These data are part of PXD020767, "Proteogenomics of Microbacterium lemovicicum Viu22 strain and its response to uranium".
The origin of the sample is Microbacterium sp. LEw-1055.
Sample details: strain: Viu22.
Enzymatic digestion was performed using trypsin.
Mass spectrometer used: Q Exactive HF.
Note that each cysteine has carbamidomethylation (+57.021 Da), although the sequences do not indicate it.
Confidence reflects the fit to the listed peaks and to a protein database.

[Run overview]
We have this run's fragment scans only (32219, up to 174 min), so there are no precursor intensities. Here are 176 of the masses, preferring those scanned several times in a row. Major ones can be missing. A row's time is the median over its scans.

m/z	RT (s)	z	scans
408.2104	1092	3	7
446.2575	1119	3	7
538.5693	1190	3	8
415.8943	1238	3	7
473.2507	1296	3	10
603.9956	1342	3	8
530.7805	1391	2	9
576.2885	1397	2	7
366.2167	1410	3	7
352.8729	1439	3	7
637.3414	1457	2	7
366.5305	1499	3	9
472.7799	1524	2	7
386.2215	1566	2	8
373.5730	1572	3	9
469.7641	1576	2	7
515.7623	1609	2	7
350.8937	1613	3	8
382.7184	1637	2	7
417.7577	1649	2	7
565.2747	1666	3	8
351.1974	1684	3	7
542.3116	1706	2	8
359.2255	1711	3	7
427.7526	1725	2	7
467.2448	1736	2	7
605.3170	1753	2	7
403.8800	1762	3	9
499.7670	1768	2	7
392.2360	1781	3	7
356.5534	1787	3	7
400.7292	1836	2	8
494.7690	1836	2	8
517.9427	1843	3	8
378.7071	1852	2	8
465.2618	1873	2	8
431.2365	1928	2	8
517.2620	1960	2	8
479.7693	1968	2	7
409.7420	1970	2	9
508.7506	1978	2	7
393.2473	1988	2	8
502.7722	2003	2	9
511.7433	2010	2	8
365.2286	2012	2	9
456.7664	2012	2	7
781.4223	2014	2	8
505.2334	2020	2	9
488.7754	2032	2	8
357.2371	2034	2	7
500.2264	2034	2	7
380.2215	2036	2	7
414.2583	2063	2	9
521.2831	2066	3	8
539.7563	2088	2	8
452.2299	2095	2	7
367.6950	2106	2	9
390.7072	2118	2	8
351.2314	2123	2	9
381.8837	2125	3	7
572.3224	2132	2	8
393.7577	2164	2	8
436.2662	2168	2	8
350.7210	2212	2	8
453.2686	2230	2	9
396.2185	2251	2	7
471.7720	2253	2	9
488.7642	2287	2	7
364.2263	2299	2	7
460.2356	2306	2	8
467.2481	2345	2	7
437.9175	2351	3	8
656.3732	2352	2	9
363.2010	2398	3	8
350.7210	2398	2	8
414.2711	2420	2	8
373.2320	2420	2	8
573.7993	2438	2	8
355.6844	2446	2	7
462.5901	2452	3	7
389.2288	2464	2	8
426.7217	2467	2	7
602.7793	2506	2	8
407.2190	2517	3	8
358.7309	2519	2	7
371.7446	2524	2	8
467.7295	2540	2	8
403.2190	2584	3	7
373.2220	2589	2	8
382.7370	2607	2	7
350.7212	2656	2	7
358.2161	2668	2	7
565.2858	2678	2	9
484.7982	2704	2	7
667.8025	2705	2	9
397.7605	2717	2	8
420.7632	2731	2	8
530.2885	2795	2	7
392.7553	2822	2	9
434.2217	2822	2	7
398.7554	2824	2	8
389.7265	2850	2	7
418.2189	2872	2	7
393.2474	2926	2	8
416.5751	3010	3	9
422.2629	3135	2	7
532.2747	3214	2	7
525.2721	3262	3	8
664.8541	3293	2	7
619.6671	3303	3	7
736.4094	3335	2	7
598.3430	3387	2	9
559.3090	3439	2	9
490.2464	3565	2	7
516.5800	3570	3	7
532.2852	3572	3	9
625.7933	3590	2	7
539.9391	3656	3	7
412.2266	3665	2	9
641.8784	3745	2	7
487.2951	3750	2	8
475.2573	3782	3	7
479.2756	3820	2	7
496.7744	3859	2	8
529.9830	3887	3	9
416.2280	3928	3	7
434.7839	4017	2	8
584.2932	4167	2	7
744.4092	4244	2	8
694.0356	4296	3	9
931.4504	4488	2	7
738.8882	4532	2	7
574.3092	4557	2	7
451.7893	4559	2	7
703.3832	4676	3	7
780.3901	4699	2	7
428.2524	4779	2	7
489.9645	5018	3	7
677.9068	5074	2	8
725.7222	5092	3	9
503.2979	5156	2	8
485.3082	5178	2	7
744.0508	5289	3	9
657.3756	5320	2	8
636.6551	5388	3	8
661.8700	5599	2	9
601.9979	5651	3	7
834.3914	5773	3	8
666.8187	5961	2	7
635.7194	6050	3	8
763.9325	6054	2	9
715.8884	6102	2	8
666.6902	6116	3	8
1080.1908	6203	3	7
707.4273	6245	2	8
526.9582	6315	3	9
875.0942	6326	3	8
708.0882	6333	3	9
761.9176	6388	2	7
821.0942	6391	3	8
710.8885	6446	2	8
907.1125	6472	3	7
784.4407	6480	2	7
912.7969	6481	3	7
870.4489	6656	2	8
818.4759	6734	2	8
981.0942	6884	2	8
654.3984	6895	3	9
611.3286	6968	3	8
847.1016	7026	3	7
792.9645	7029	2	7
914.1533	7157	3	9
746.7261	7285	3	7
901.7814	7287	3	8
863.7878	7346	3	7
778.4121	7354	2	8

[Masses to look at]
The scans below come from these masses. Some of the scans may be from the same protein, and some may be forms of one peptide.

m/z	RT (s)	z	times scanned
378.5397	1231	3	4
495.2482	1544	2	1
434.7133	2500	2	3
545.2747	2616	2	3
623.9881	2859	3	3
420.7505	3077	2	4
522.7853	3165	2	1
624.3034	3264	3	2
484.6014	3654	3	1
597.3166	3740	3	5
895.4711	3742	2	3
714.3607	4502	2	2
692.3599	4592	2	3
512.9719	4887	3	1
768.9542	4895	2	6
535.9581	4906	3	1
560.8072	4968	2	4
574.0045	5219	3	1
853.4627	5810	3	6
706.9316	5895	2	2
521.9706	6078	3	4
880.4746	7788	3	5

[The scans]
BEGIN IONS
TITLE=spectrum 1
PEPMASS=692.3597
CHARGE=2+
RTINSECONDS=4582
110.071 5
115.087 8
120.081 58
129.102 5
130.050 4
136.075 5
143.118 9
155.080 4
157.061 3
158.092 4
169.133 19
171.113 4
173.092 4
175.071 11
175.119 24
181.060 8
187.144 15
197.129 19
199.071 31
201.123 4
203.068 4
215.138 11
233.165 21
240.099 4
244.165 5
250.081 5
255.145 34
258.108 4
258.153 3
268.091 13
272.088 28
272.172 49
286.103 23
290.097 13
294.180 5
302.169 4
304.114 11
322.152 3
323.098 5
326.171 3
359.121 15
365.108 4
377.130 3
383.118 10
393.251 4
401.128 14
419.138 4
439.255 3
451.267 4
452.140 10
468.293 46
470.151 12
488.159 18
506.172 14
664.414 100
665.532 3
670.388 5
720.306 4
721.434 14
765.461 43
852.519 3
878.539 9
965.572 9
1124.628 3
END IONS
Leading candidate: [+42.0106]-SSSDSLTPVPVPR
Probability: 99%
Peak annotations: {"130.050": "b1", "157.061": "int(SS-18)", "158.092": "y1-17", "169.133": "int(PV-28)", "175.071": "int(SS)", "175.119": "y1", "187.144": "int(LT-28)", "197.129": "int(PV)", "199.071": "b2-18", "201.123": "int(SL)", "203.068": "int(SD)", "215.138": "int(LT)", "255.145": "y2-17", "272.088": "int(SSD-18)", "272.172": "y2", "286.103": "b3-18", "290.097": "int(SSD)", "294.180": "int(PVP)", "302.169": "int(SLT)", "304.114": "b3", "377.130": "int(SSDS)", "393.251": "int(PVPV)", "401.128": "b4-18", "419.138": "b4", "451.267": "y4-17", "468.293": "y4", "488.159": "b5-18", "506.172": "b5", "664.414": "y6", "720.306": "b7", "765.461": "y7", "878.539": "y8", "965.572": "y9"}

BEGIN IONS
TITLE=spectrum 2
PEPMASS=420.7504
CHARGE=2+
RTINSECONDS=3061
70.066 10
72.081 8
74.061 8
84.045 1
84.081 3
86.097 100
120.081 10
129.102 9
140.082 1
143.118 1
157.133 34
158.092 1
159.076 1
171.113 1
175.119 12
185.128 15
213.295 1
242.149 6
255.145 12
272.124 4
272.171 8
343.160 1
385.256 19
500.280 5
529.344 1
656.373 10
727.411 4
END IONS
Leading candidate: LAGVDIPR
Probability: 90%
Alternatives: LAGVDLPR 10%
Source protein: 30S ribosomal protein S13 (rpsM, A0ACD4B4K8, Microbacterium maritypicum)
Peak annotations (first sequence): {"70.066": "immonium P", "72.081": "immonium V", "86.097": "immonium L/I", "157.133": "a2", "158.092": "y1-17", "175.119": "y1", "185.128": "b2", "242.149": "b3", "255.145": "y2-17", "272.124": "int(GVD)", "272.171": "y2", "343.160": "int(AGVD)", "385.256": "y3", "500.280": "y4", "656.373": "y6", "727.411": "y7"}

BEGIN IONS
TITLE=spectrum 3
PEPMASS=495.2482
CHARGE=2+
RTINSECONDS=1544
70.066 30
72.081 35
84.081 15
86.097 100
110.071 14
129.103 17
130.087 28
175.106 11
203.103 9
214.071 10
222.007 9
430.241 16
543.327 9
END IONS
Leading candidate: TTEDLPGTR
Probability: 90%
Peak annotations: {"70.066": "immonium P", "86.097": "immonium L/I", "175.106": "a2", "203.103": "b2", "430.241": "y4", "543.327": "y5"}

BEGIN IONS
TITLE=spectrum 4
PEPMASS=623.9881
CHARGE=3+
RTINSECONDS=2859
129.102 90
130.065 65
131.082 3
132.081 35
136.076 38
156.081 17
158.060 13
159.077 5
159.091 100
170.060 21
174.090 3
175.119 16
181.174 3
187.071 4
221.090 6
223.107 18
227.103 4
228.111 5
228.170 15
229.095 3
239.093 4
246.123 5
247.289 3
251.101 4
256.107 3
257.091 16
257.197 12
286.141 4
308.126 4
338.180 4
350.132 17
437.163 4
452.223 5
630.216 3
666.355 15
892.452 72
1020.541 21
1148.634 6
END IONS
Leading candidate: WSYGEVKKPETINYR
Probability: 99%
Source protein: a variant or close relative of DNA-directed RNA polymerase subunit beta' (rpoC, A0A4Y3QLJ9, Microbacterium testaceum)
Peak annotations: {"136.076": "immonium Y", "159.077": "int(GE-28)", "159.091": "immonium W", "175.119": "y1", "187.071": "int(GE)", "221.090": "int(YG)", "223.107": "int(SY-28)", "227.103": "int(PE)", "228.170": "int(VK)", "246.123": "a2", "251.101": "int(SY)", "256.107": "b2-18", "257.197": "int(KK)", "286.141": "int(GEV)", "338.180": "y2", "350.132": "int(YGE)", "437.163": "int(SYGE)", "452.223": "y3", "666.355": "y5", "892.452": "y7", "1020.541": "y8", "1148.634": "y9"}

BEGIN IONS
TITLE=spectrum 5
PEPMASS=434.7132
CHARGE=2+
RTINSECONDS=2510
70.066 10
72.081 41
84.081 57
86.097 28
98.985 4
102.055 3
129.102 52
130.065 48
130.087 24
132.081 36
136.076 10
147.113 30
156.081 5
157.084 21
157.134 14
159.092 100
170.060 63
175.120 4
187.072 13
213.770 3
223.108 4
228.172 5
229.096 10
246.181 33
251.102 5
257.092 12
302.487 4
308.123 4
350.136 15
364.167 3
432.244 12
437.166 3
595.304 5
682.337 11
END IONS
Leading candidate: WSYGEVK
Probability: 99%
Source protein: a variant or close relative of DNA-directed RNA polymerase subunit beta' (rpoC, A0A4Y3QLJ9, Microbacterium testaceum)
Peak annotations: {"72.081": "immonium V", "84.081": "immonium K-17", "102.055": "immonium E", "129.102": "y1-18", "130.087": "y1-17", "136.076": "immonium Y", "147.113": "y1", "159.092": "immonium W", "228.172": "y2-18", "246.181": "y2", "308.123": "int(SYG)", "350.136": "int(YGE)", "432.244": "y4", "437.166": "int(SYGE)", "595.304": "y5", "682.337": "y6"}

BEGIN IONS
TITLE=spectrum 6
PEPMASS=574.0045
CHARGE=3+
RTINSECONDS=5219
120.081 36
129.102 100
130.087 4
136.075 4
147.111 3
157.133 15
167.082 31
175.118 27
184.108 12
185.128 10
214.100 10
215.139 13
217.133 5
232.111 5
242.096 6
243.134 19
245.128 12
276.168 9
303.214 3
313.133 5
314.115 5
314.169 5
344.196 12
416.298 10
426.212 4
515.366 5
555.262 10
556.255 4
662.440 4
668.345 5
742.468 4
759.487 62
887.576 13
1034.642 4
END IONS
Leading candidate: QMALELFKPFVIKR
Probability: 99%
Source protein: DNA-directed RNA polymerase subunit beta' (rpoC, A0A4Y3QLJ9, Microbacterium testaceum)
Peak annotations: {"120.081": "immonium F", "157.133": "int(AL-28)", "175.118": "y1", "185.128": "int(AL)", "215.139": "int(LE-28)", "217.133": "int(PF-28)", "232.111": "a2", "242.096": "b2-18", "243.134": "int(LE)", "245.128": "int(PF)", "276.168": "int(FK)", "303.214": "y2", "313.133": "b3-18", "314.115": "b3-17", "314.169": "int(ALE)", "344.196": "int(PFV)", "416.298": "y3", "426.212": "b4-18", "515.366": "y4", "555.262": "b5-18", "662.440": "y5", "668.345": "b6-18", "742.468": "y6-17", "759.487": "y6", "887.576": "y7", "1034.642": "y8"}

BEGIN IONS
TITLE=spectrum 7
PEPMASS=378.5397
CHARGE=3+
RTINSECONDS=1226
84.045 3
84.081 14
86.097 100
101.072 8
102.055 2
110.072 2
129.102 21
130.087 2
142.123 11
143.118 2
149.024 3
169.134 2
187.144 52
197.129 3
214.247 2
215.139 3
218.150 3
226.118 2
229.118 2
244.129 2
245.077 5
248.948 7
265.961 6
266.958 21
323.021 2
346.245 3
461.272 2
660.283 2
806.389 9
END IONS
Leading candidate: ITIDETDKAK
Probability: 99%
Source protein: DNA-directed RNA polymerase subunit beta' (rpoC, A0A4Y3QLJ9, Microbacterium testaceum)
Peak annotations: {"84.045": "immonium E-18", "84.081": "immonium K-17", "86.097": "immonium L/I", "102.055": "immonium E", "129.102": "y1-18", "130.087": "y1-17", "187.144": "a2", "197.129": "b2-18", "215.139": "b2", "218.150": "y2", "229.118": "int(ID)", "244.129": "int(DK)", "245.077": "int(DE)", "346.245": "y3", "461.272": "y4", "806.389": "y7"}

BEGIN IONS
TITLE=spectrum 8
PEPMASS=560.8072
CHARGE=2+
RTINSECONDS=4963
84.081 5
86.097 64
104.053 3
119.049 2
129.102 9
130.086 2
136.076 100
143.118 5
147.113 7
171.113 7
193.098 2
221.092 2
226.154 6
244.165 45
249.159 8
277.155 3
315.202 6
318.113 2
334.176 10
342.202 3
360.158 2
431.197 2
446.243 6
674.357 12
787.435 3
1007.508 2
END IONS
Leading candidate: LGYLLDMAPK
Probability: 99%
Source protein: DNA-directed RNA polymerase subunit beta' (rpoC, A0A4Y3QLJ9, Microbacterium testaceum)
Peak annotations: {"84.081": "immonium K-17", "86.097": "immonium L/I", "104.053": "immonium M", "129.102": "y1-18", "130.086": "y1-17", "136.076": "immonium Y", "143.118": "a2", "147.113": "y1", "171.113": "b2", "193.098": "int(GY-28)", "221.092": "int(GY)", "226.154": "y2-18", "244.165": "y2", "249.159": "int(YL-28)", "277.155": "int(YL)", "315.202": "y3", "318.113": "int(DMA)", "334.176": "b3", "342.202": "int(LLD)", "360.158": "int(LDM)", "431.197": "int(LDMA)", "446.243": "y4", "674.357": "y6", "787.435": "y7"}

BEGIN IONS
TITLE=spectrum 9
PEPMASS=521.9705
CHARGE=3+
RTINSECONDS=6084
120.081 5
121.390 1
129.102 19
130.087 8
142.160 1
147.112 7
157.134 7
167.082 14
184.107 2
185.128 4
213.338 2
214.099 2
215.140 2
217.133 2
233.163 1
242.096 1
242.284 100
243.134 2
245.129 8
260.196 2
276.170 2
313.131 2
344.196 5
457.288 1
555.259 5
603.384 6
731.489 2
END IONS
Against scan 6, this peptide measures about 156.10 Da lighter. Shifted by that mass: scan 6's y2 to 147.112 (y1 here), y3 to 260.196 (y2 here), y6 to 603.384 (y5 here), y7 to 731.489 (y6 here).
Leading candidate: QMALELFKPFVIK
Probability: 90%
Source protein: DNA-directed RNA polymerase subunit beta' (rpoC, A0A4Y3QLJ9, Microbacterium testaceum)
Peak annotations: {"120.081": "immonium F", "129.102": "y1-18", "130.087": "y1-17", "147.112": "y1", "242.096": "b2-18", "260.196": "y2", "313.131": "b3-18", "555.259": "b5-18", "603.384": "y5", "731.489": "y6"}

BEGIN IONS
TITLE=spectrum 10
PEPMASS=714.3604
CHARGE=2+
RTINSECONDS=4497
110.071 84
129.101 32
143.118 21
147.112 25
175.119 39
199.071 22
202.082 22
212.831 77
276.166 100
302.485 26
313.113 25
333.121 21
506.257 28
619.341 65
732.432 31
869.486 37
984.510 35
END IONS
Leading candidate: [+42.0106]-SSNIDHLLTETR
Probability: 99%
Peak annotations: {"110.071": "immonium H", "175.119": "y1", "199.071": "b2-18", "202.082": "int(SN)", "276.166": "y2", "313.113": "b3-18", "506.257": "y4", "619.341": "y5", "732.432": "y6", "869.486": "y7", "984.510": "y8"}

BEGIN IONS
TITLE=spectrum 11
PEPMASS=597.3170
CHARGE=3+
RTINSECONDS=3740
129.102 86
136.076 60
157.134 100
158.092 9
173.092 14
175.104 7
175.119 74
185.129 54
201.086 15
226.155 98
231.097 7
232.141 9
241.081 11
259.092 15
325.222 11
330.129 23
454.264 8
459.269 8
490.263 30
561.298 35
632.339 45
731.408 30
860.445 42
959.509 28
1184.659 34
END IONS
Leading candidate: LAEEYPKVEVAASLDR
Probability: 99%
Source protein: DNA-directed RNA polymerase subunit beta' (rpoC, A0A4Y3QLJ9, Microbacterium testaceum)
Peak annotations: {"136.076": "immonium Y", "157.134": "a2", "158.092": "y1-17", "173.092": "int(AE-28)", "175.119": "y1", "185.129": "b2", "201.086": "int(AE)", "226.155": "int(PK)", "231.097": "int(EE-28)", "241.081": "int(EE-18)", "259.092": "int(EE)", "325.222": "int(PKV)", "330.129": "int(AEE)", "454.264": "int(PKVE)", "490.263": "y4", "561.298": "y5", "632.339": "y6", "731.408": "y7", "860.445": "y8", "959.509": "y9", "1184.659": "y11"}

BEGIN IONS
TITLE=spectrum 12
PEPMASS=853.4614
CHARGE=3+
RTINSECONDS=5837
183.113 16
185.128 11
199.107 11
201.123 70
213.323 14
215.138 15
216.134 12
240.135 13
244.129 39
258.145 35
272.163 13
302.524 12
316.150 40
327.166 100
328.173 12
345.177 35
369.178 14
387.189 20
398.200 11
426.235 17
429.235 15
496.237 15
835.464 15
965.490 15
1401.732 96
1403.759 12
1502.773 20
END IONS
Leading candidate: SGVTVALSDILTPPNKGEIVAGYEK
Probability: 75%
Alternatives: SGVTVALSDILTPPNKAEIVGGYEK 15%
Peak annotations (first sequence): {"183.113": "int(VT-18)", "185.128": "int(AL)", "199.107": "int(TP)", "201.123": "int(VT)", "215.138": "int(LT)", "216.134": "a3", "244.129": "b3", "258.145": "y2-18", "316.150": "int(LSD)", "327.166": "b4-18", "345.177": "b4", "387.189": "int(ALSD)", "426.235": "b5-18", "429.235": "int(LSDI)", "496.237": "y4", "965.490": "y9", "1401.732": "y13", "1502.773": "y14"}

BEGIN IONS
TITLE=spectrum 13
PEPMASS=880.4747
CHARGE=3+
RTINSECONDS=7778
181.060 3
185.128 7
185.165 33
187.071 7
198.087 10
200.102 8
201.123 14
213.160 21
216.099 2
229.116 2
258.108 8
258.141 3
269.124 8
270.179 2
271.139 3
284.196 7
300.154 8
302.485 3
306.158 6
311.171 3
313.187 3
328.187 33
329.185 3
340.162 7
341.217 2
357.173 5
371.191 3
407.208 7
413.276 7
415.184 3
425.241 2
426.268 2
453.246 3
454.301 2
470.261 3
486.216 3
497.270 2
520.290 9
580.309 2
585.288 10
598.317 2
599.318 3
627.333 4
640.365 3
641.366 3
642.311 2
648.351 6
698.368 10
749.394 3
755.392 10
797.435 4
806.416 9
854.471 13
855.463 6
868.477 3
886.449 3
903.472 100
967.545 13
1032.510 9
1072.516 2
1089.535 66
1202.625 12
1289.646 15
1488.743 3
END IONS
Leading candidate: IVDIGEAVGIIAAQSIGEPGTQLTMR
Probability: 50%
Alternatives: LVDIGEAVGIIAAQSIGEPGTQLTMR 50%
Source protein: DNA-directed RNA polymerase subunit beta' (rpoC, A0A4Y3QLJ9, Microbacterium testaceum)
Peak annotations (first sequence): {"185.128": "int(IA)", "185.165": "a2", "187.071": "int(GE)", "198.087": "int(QS-18)", "200.102": "int(AQ)", "201.123": "int(SI)", "213.160": "b2", "216.099": "int(QS)", "229.116": "int(DI)", "258.108": "int(GEA)", "270.179": "int(VGI)", "271.139": "int(AAQ)", "284.196": "int(GII)", "300.154": "int(IGE)", "306.158": "y2", "328.187": "b3", "341.217": "int(AVGI)", "371.191": "int(IGEA)", "407.208": "y3", "415.184": "int(DIGE)", "497.270": "int(PGTQL)", "520.290": "y4", "598.317": "int(PGTQLT)", "627.333": "b6", "648.351": "y5", "698.368": "b7", "749.394": "y6", "797.435": "b8", "806.416": "y7", "854.471": "b9", "886.449": "y8-17", "903.472": "y8", "967.545": "b10", "1032.510": "y9", "1072.516": "y10-17", "1089.535": "y10", "1202.625": "y11", "1289.646": "y12", "1488.743": "y14"}

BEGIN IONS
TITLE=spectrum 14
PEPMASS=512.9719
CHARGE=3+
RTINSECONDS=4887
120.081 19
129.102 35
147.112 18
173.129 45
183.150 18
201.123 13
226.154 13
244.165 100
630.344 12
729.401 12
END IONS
Leading candidate: VTVGQPILVGTLDPK
Probability: 90%
Source protein: a variant or close relative of DNA-directed RNA polymerase subunit beta' (rpoC, A0A4Y3QLJ9, Microbacterium testaceum)
Peak annotations: {"129.102": "y1-18", "147.112": "y1", "173.129": "a2", "201.123": "b2", "226.154": "y2-18", "244.165": "y2", "630.344": "y6"}

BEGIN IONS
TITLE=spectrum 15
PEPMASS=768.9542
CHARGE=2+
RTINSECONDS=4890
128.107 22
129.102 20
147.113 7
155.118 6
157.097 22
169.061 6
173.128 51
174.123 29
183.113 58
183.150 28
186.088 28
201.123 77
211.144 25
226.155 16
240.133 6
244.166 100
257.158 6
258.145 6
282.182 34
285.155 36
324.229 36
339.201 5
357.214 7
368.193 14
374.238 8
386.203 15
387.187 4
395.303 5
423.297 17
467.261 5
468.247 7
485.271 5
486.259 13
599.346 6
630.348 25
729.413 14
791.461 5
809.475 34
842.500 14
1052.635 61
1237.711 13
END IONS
The same neutral mass as scan 14, at another charge and at about the same time. The peaks in common include scan 14's b2, y1, y2 and y6.
Leading candidate: VTVGQPILVGTLDPK
Probability: 99%
Source protein: a variant or close relative of DNA-directed RNA polymerase subunit beta' (rpoC, A0A4Y3QLJ9, Microbacterium testaceum)
Peak annotations: {"129.102": "y1-18", "147.113": "y1", "157.097": "int(VG)", "173.128": "a2", "183.113": "b2-18", "183.150": "int(PI-28)", "186.088": "int(GQ)", "201.123": "b2", "211.144": "int(PI)", "226.155": "y2-18", "240.133": "int(TVG-18)", "244.166": "y2", "258.145": "int(TVG)", "282.182": "b3-18", "285.155": "int(VGQ)", "324.229": "int(PIL)", "339.201": "b4-18", "357.214": "b4", "386.203": "int(TVGQ)", "387.187": "int(GTLD)", "423.297": "int(PILV)", "467.261": "b5-18", "468.247": "b5-17", "485.271": "b5", "630.348": "y6", "729.413": "y7", "791.461": "b8-17", "842.500": "y8", "1052.635": "y10", "1237.711": "y12"}

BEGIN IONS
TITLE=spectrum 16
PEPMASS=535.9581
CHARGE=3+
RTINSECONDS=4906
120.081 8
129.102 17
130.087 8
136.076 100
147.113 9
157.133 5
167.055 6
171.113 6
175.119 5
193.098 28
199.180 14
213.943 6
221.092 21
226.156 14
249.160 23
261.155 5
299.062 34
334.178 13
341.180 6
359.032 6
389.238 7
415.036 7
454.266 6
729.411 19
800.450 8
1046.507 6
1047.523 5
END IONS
Relative to scan 8, this peptide measures about 485.25 Da heavier. Recurring here: scan 8's b2, b3 and y1. Moved by the same mass: that scan's y2 to 729.411 (y6 here), y3 to 800.450 (y7 here).
Leading candidate: LGYLLDMAPKDLEK
Probability: 99%
Source protein: DNA-directed RNA polymerase subunit beta' (rpoC, A0A4Y3QLJ9, Microbacterium testaceum)
Peak annotations: {"129.102": "y1-18", "130.087": "y1-17", "136.076": "immonium Y", "147.113": "y1", "171.113": "b2", "193.098": "int(GY-28)", "221.092": "int(GY)", "226.156": "int(PK)", "334.178": "b3", "341.180": "int(PKD)", "389.238": "y3", "454.266": "int(PKDL)", "729.411": "y6", "800.450": "y7", "1046.507": "y9"}

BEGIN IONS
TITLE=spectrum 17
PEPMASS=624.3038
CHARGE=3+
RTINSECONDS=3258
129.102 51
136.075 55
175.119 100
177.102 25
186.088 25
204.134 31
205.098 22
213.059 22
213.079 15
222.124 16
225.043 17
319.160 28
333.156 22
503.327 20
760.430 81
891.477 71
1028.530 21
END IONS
Leading candidate: FGQYFEAHMGAESIKR
Probability: 90%
Source protein: DNA-directed RNA polymerase subunit beta' (rpoC, A0A4Y3QLJ9, Microbacterium testaceum)
Peak annotations: {"136.075": "immonium Y", "175.119": "y1", "177.102": "a2", "186.088": "int(GQ)", "205.098": "b2", "333.156": "b3", "503.327": "y4", "760.430": "y7", "891.477": "y8", "1028.530": "y9"}

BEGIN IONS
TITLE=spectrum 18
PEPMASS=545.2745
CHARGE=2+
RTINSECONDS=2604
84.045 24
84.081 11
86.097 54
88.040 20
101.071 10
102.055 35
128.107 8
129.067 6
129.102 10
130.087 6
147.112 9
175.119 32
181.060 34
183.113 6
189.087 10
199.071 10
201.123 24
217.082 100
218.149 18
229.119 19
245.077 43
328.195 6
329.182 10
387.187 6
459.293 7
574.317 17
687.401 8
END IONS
Leading candidate: DEGTLDLQAK
Probability: 99%
Source protein: DNA-directed RNA polymerase subunit beta' (rpoC, A0A4Y3QLJ9, Microbacterium testaceum)
Peak annotations: {"84.045": "immonium E-18", "84.081": "immonium K-17", "86.097": "immonium L/I", "88.040": "a1", "101.071": "immonium Q", "102.055": "immonium E", "129.102": "y1-18", "130.087": "y1-17", "147.112": "y1", "201.123": "y2-17", "217.082": "a2", "218.149": "y2", "229.119": "int(LD)", "245.077": "b2", "328.195": "y3-18", "329.182": "y3-17", "387.187": "int(GTLD)", "459.293": "y4", "574.317": "y5", "687.401": "y6"}

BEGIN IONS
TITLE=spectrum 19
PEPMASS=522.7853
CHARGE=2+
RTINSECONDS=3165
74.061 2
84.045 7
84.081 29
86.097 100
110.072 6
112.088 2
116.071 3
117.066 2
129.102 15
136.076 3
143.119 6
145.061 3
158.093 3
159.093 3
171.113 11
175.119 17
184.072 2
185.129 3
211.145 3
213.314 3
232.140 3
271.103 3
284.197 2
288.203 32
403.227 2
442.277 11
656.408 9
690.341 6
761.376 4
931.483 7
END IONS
Leading candidate: IGLATADDIR
Probability: 90%
Source protein: DNA-directed RNA polymerase subunit beta' (rpoC, A0A4Y3QLJ9, Microbacterium testaceum)
Peak annotations: {"74.061": "immonium T", "86.097": "immonium L/I", "112.088": "immonium R-17", "143.119": "a2", "158.093": "y1-17", "171.113": "b2", "175.119": "y1", "185.129": "int(LA)", "284.197": "b3", "288.203": "y2", "403.227": "y3", "690.341": "y6", "761.376": "y7", "931.483": "y9"}

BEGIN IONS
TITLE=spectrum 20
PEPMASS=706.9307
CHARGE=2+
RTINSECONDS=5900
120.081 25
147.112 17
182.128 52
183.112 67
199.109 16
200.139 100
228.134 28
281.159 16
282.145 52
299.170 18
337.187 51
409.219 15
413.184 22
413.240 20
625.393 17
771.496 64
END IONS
Leading candidate: QVAMLVPTTLLVK
Probability: 90%
Source protein: Transcription-repair-coupling factor (mfd, A0A4Y3QJ54, Microbacterium testaceum)
Peak annotations: {"147.112": "y1", "199.109": "int(PT)", "200.139": "a2", "228.134": "b2", "281.159": "b3-18", "282.145": "b3-17", "299.170": "b3", "413.184": "b4-17", "413.240": "int(PTTL)", "625.393": "int(PTTLLV)", "771.496": "y7"}

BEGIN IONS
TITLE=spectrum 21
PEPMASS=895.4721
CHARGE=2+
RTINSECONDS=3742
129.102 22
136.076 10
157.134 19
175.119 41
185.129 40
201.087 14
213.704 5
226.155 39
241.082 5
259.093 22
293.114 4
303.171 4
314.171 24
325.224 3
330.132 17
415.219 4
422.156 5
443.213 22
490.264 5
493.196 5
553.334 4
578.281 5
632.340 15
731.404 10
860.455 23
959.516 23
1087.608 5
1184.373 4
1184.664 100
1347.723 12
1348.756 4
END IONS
Same neutral mass as scan 11, at another charge and at about the same time. The peaks in common include that scan's b2, y1, y4, y6, y7, y8, y9 and y11.
Leading candidate: LAEEYPKVEVAASLDR
Probability: 99%
Source protein: DNA-directed RNA polymerase subunit beta' (rpoC, A0A4Y3QLJ9, Microbacterium testaceum)
Peak annotations: {"136.076": "immonium Y", "157.134": "a2", "175.119": "y1", "185.129": "b2", "201.087": "int(AE)", "226.155": "int(PK)", "241.082": "int(EE-18)", "259.093": "int(EE)", "293.114": "int(EY)", "314.171": "b3", "325.224": "int(PKV)", "330.132": "int(AEE)", "415.219": "a4", "422.156": "int(EEY)", "443.213": "b4", "490.264": "y4", "493.196": "int(AEEY)", "553.334": "int(PKVEV)", "632.340": "y6", "731.404": "y7", "860.455": "y8", "959.516": "y9", "1087.608": "y10", "1184.664": "y11", "1347.723": "y12"}

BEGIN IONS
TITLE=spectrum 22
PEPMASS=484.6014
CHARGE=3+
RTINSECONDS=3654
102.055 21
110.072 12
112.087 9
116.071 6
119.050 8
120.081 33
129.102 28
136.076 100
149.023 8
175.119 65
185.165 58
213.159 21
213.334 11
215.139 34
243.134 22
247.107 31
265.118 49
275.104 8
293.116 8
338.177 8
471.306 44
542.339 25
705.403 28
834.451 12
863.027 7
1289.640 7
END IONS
Leading candidate: EYLVIEYAPAKR
Probability: 75%
Alternatives: EYLVLEYAPAKR 20%
Source protein: Transcription-repair-coupling factor (mfd, A0A4Y3QJ54, Microbacterium testaceum)
Peak annotations (first sequence): {"102.055": "a1", "112.087": "immonium R-17", "136.076": "immonium Y", "175.119": "y1", "185.165": "int(LV-28)", "213.159": "int(LV)", "215.139": "int(IE-28)", "243.134": "int(IE)", "265.118": "a2", "275.104": "b2-18", "293.116": "b2", "471.306": "y4", "542.339": "y5", "705.403": "y6", "834.451": "y7"}

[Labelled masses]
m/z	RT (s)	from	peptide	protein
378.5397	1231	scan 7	ITIDETDKAK	rpoC
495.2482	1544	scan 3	TTEDLPGTR	-
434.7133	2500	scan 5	WSYGEVK	a variant or close relative of rpoC
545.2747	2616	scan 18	DEGTLDLQAK	rpoC
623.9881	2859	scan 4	WSYGEVKKPETINYR	a variant or close relative of rpoC
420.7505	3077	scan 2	LAGVDIPR	rpsM
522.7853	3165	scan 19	IGLATADDIR	rpoC
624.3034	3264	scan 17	FGQYFEAHMGAESIKR	rpoC
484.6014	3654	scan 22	EYLVIEYAPAKR (I or L uncertain)	mfd
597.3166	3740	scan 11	LAEEYPKVEVAASLDR	rpoC
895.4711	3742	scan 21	LAEEYPKVEVAASLDR	rpoC
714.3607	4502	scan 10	[+42.0106]-SSNIDHLLTETR	-
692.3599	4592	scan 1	[+42.0106]-SSSDSLTPVPVPR	-
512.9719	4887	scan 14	VTVGQPILVGTLDPK	a variant or close relative of rpoC
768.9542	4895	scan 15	VTVGQPILVGTLDPK	a variant or close relative of rpoC
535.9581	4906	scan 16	LGYLLDMAPKDLEK	rpoC
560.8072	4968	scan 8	LGYLLDMAPK	rpoC
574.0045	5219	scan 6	QMALELFKPFVIKR	rpoC
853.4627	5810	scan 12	SGVTVALSDILTPPNKGEIVAGYEK (uncertain)	-
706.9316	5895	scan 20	QVAMLVPTTLLVK	mfd
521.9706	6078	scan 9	QMALELFKPFVIK	rpoC
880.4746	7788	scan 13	IVDIGEAVGIIAAQSIGEPGTQLTMR (I or L uncertain)	rpoC

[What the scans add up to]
- Scans 4, 5, 6, 7, 8, 9, 11, 13, 14, 15, 16, 17, 18, 19 and 21: 13 peptides of DNA-directed RNA polymerase subunit beta' (rpoC, A0A4Y3QLJ9, Microbacterium testaceum) or of its close relatives.
- Scans 20 and 22: 2 peptides of Transcription-repair-coupling factor (mfd, A0A4Y3QJ54, Microbacterium testaceum). These scans cover residues 545-556 and 693-705 of its 1195 residues.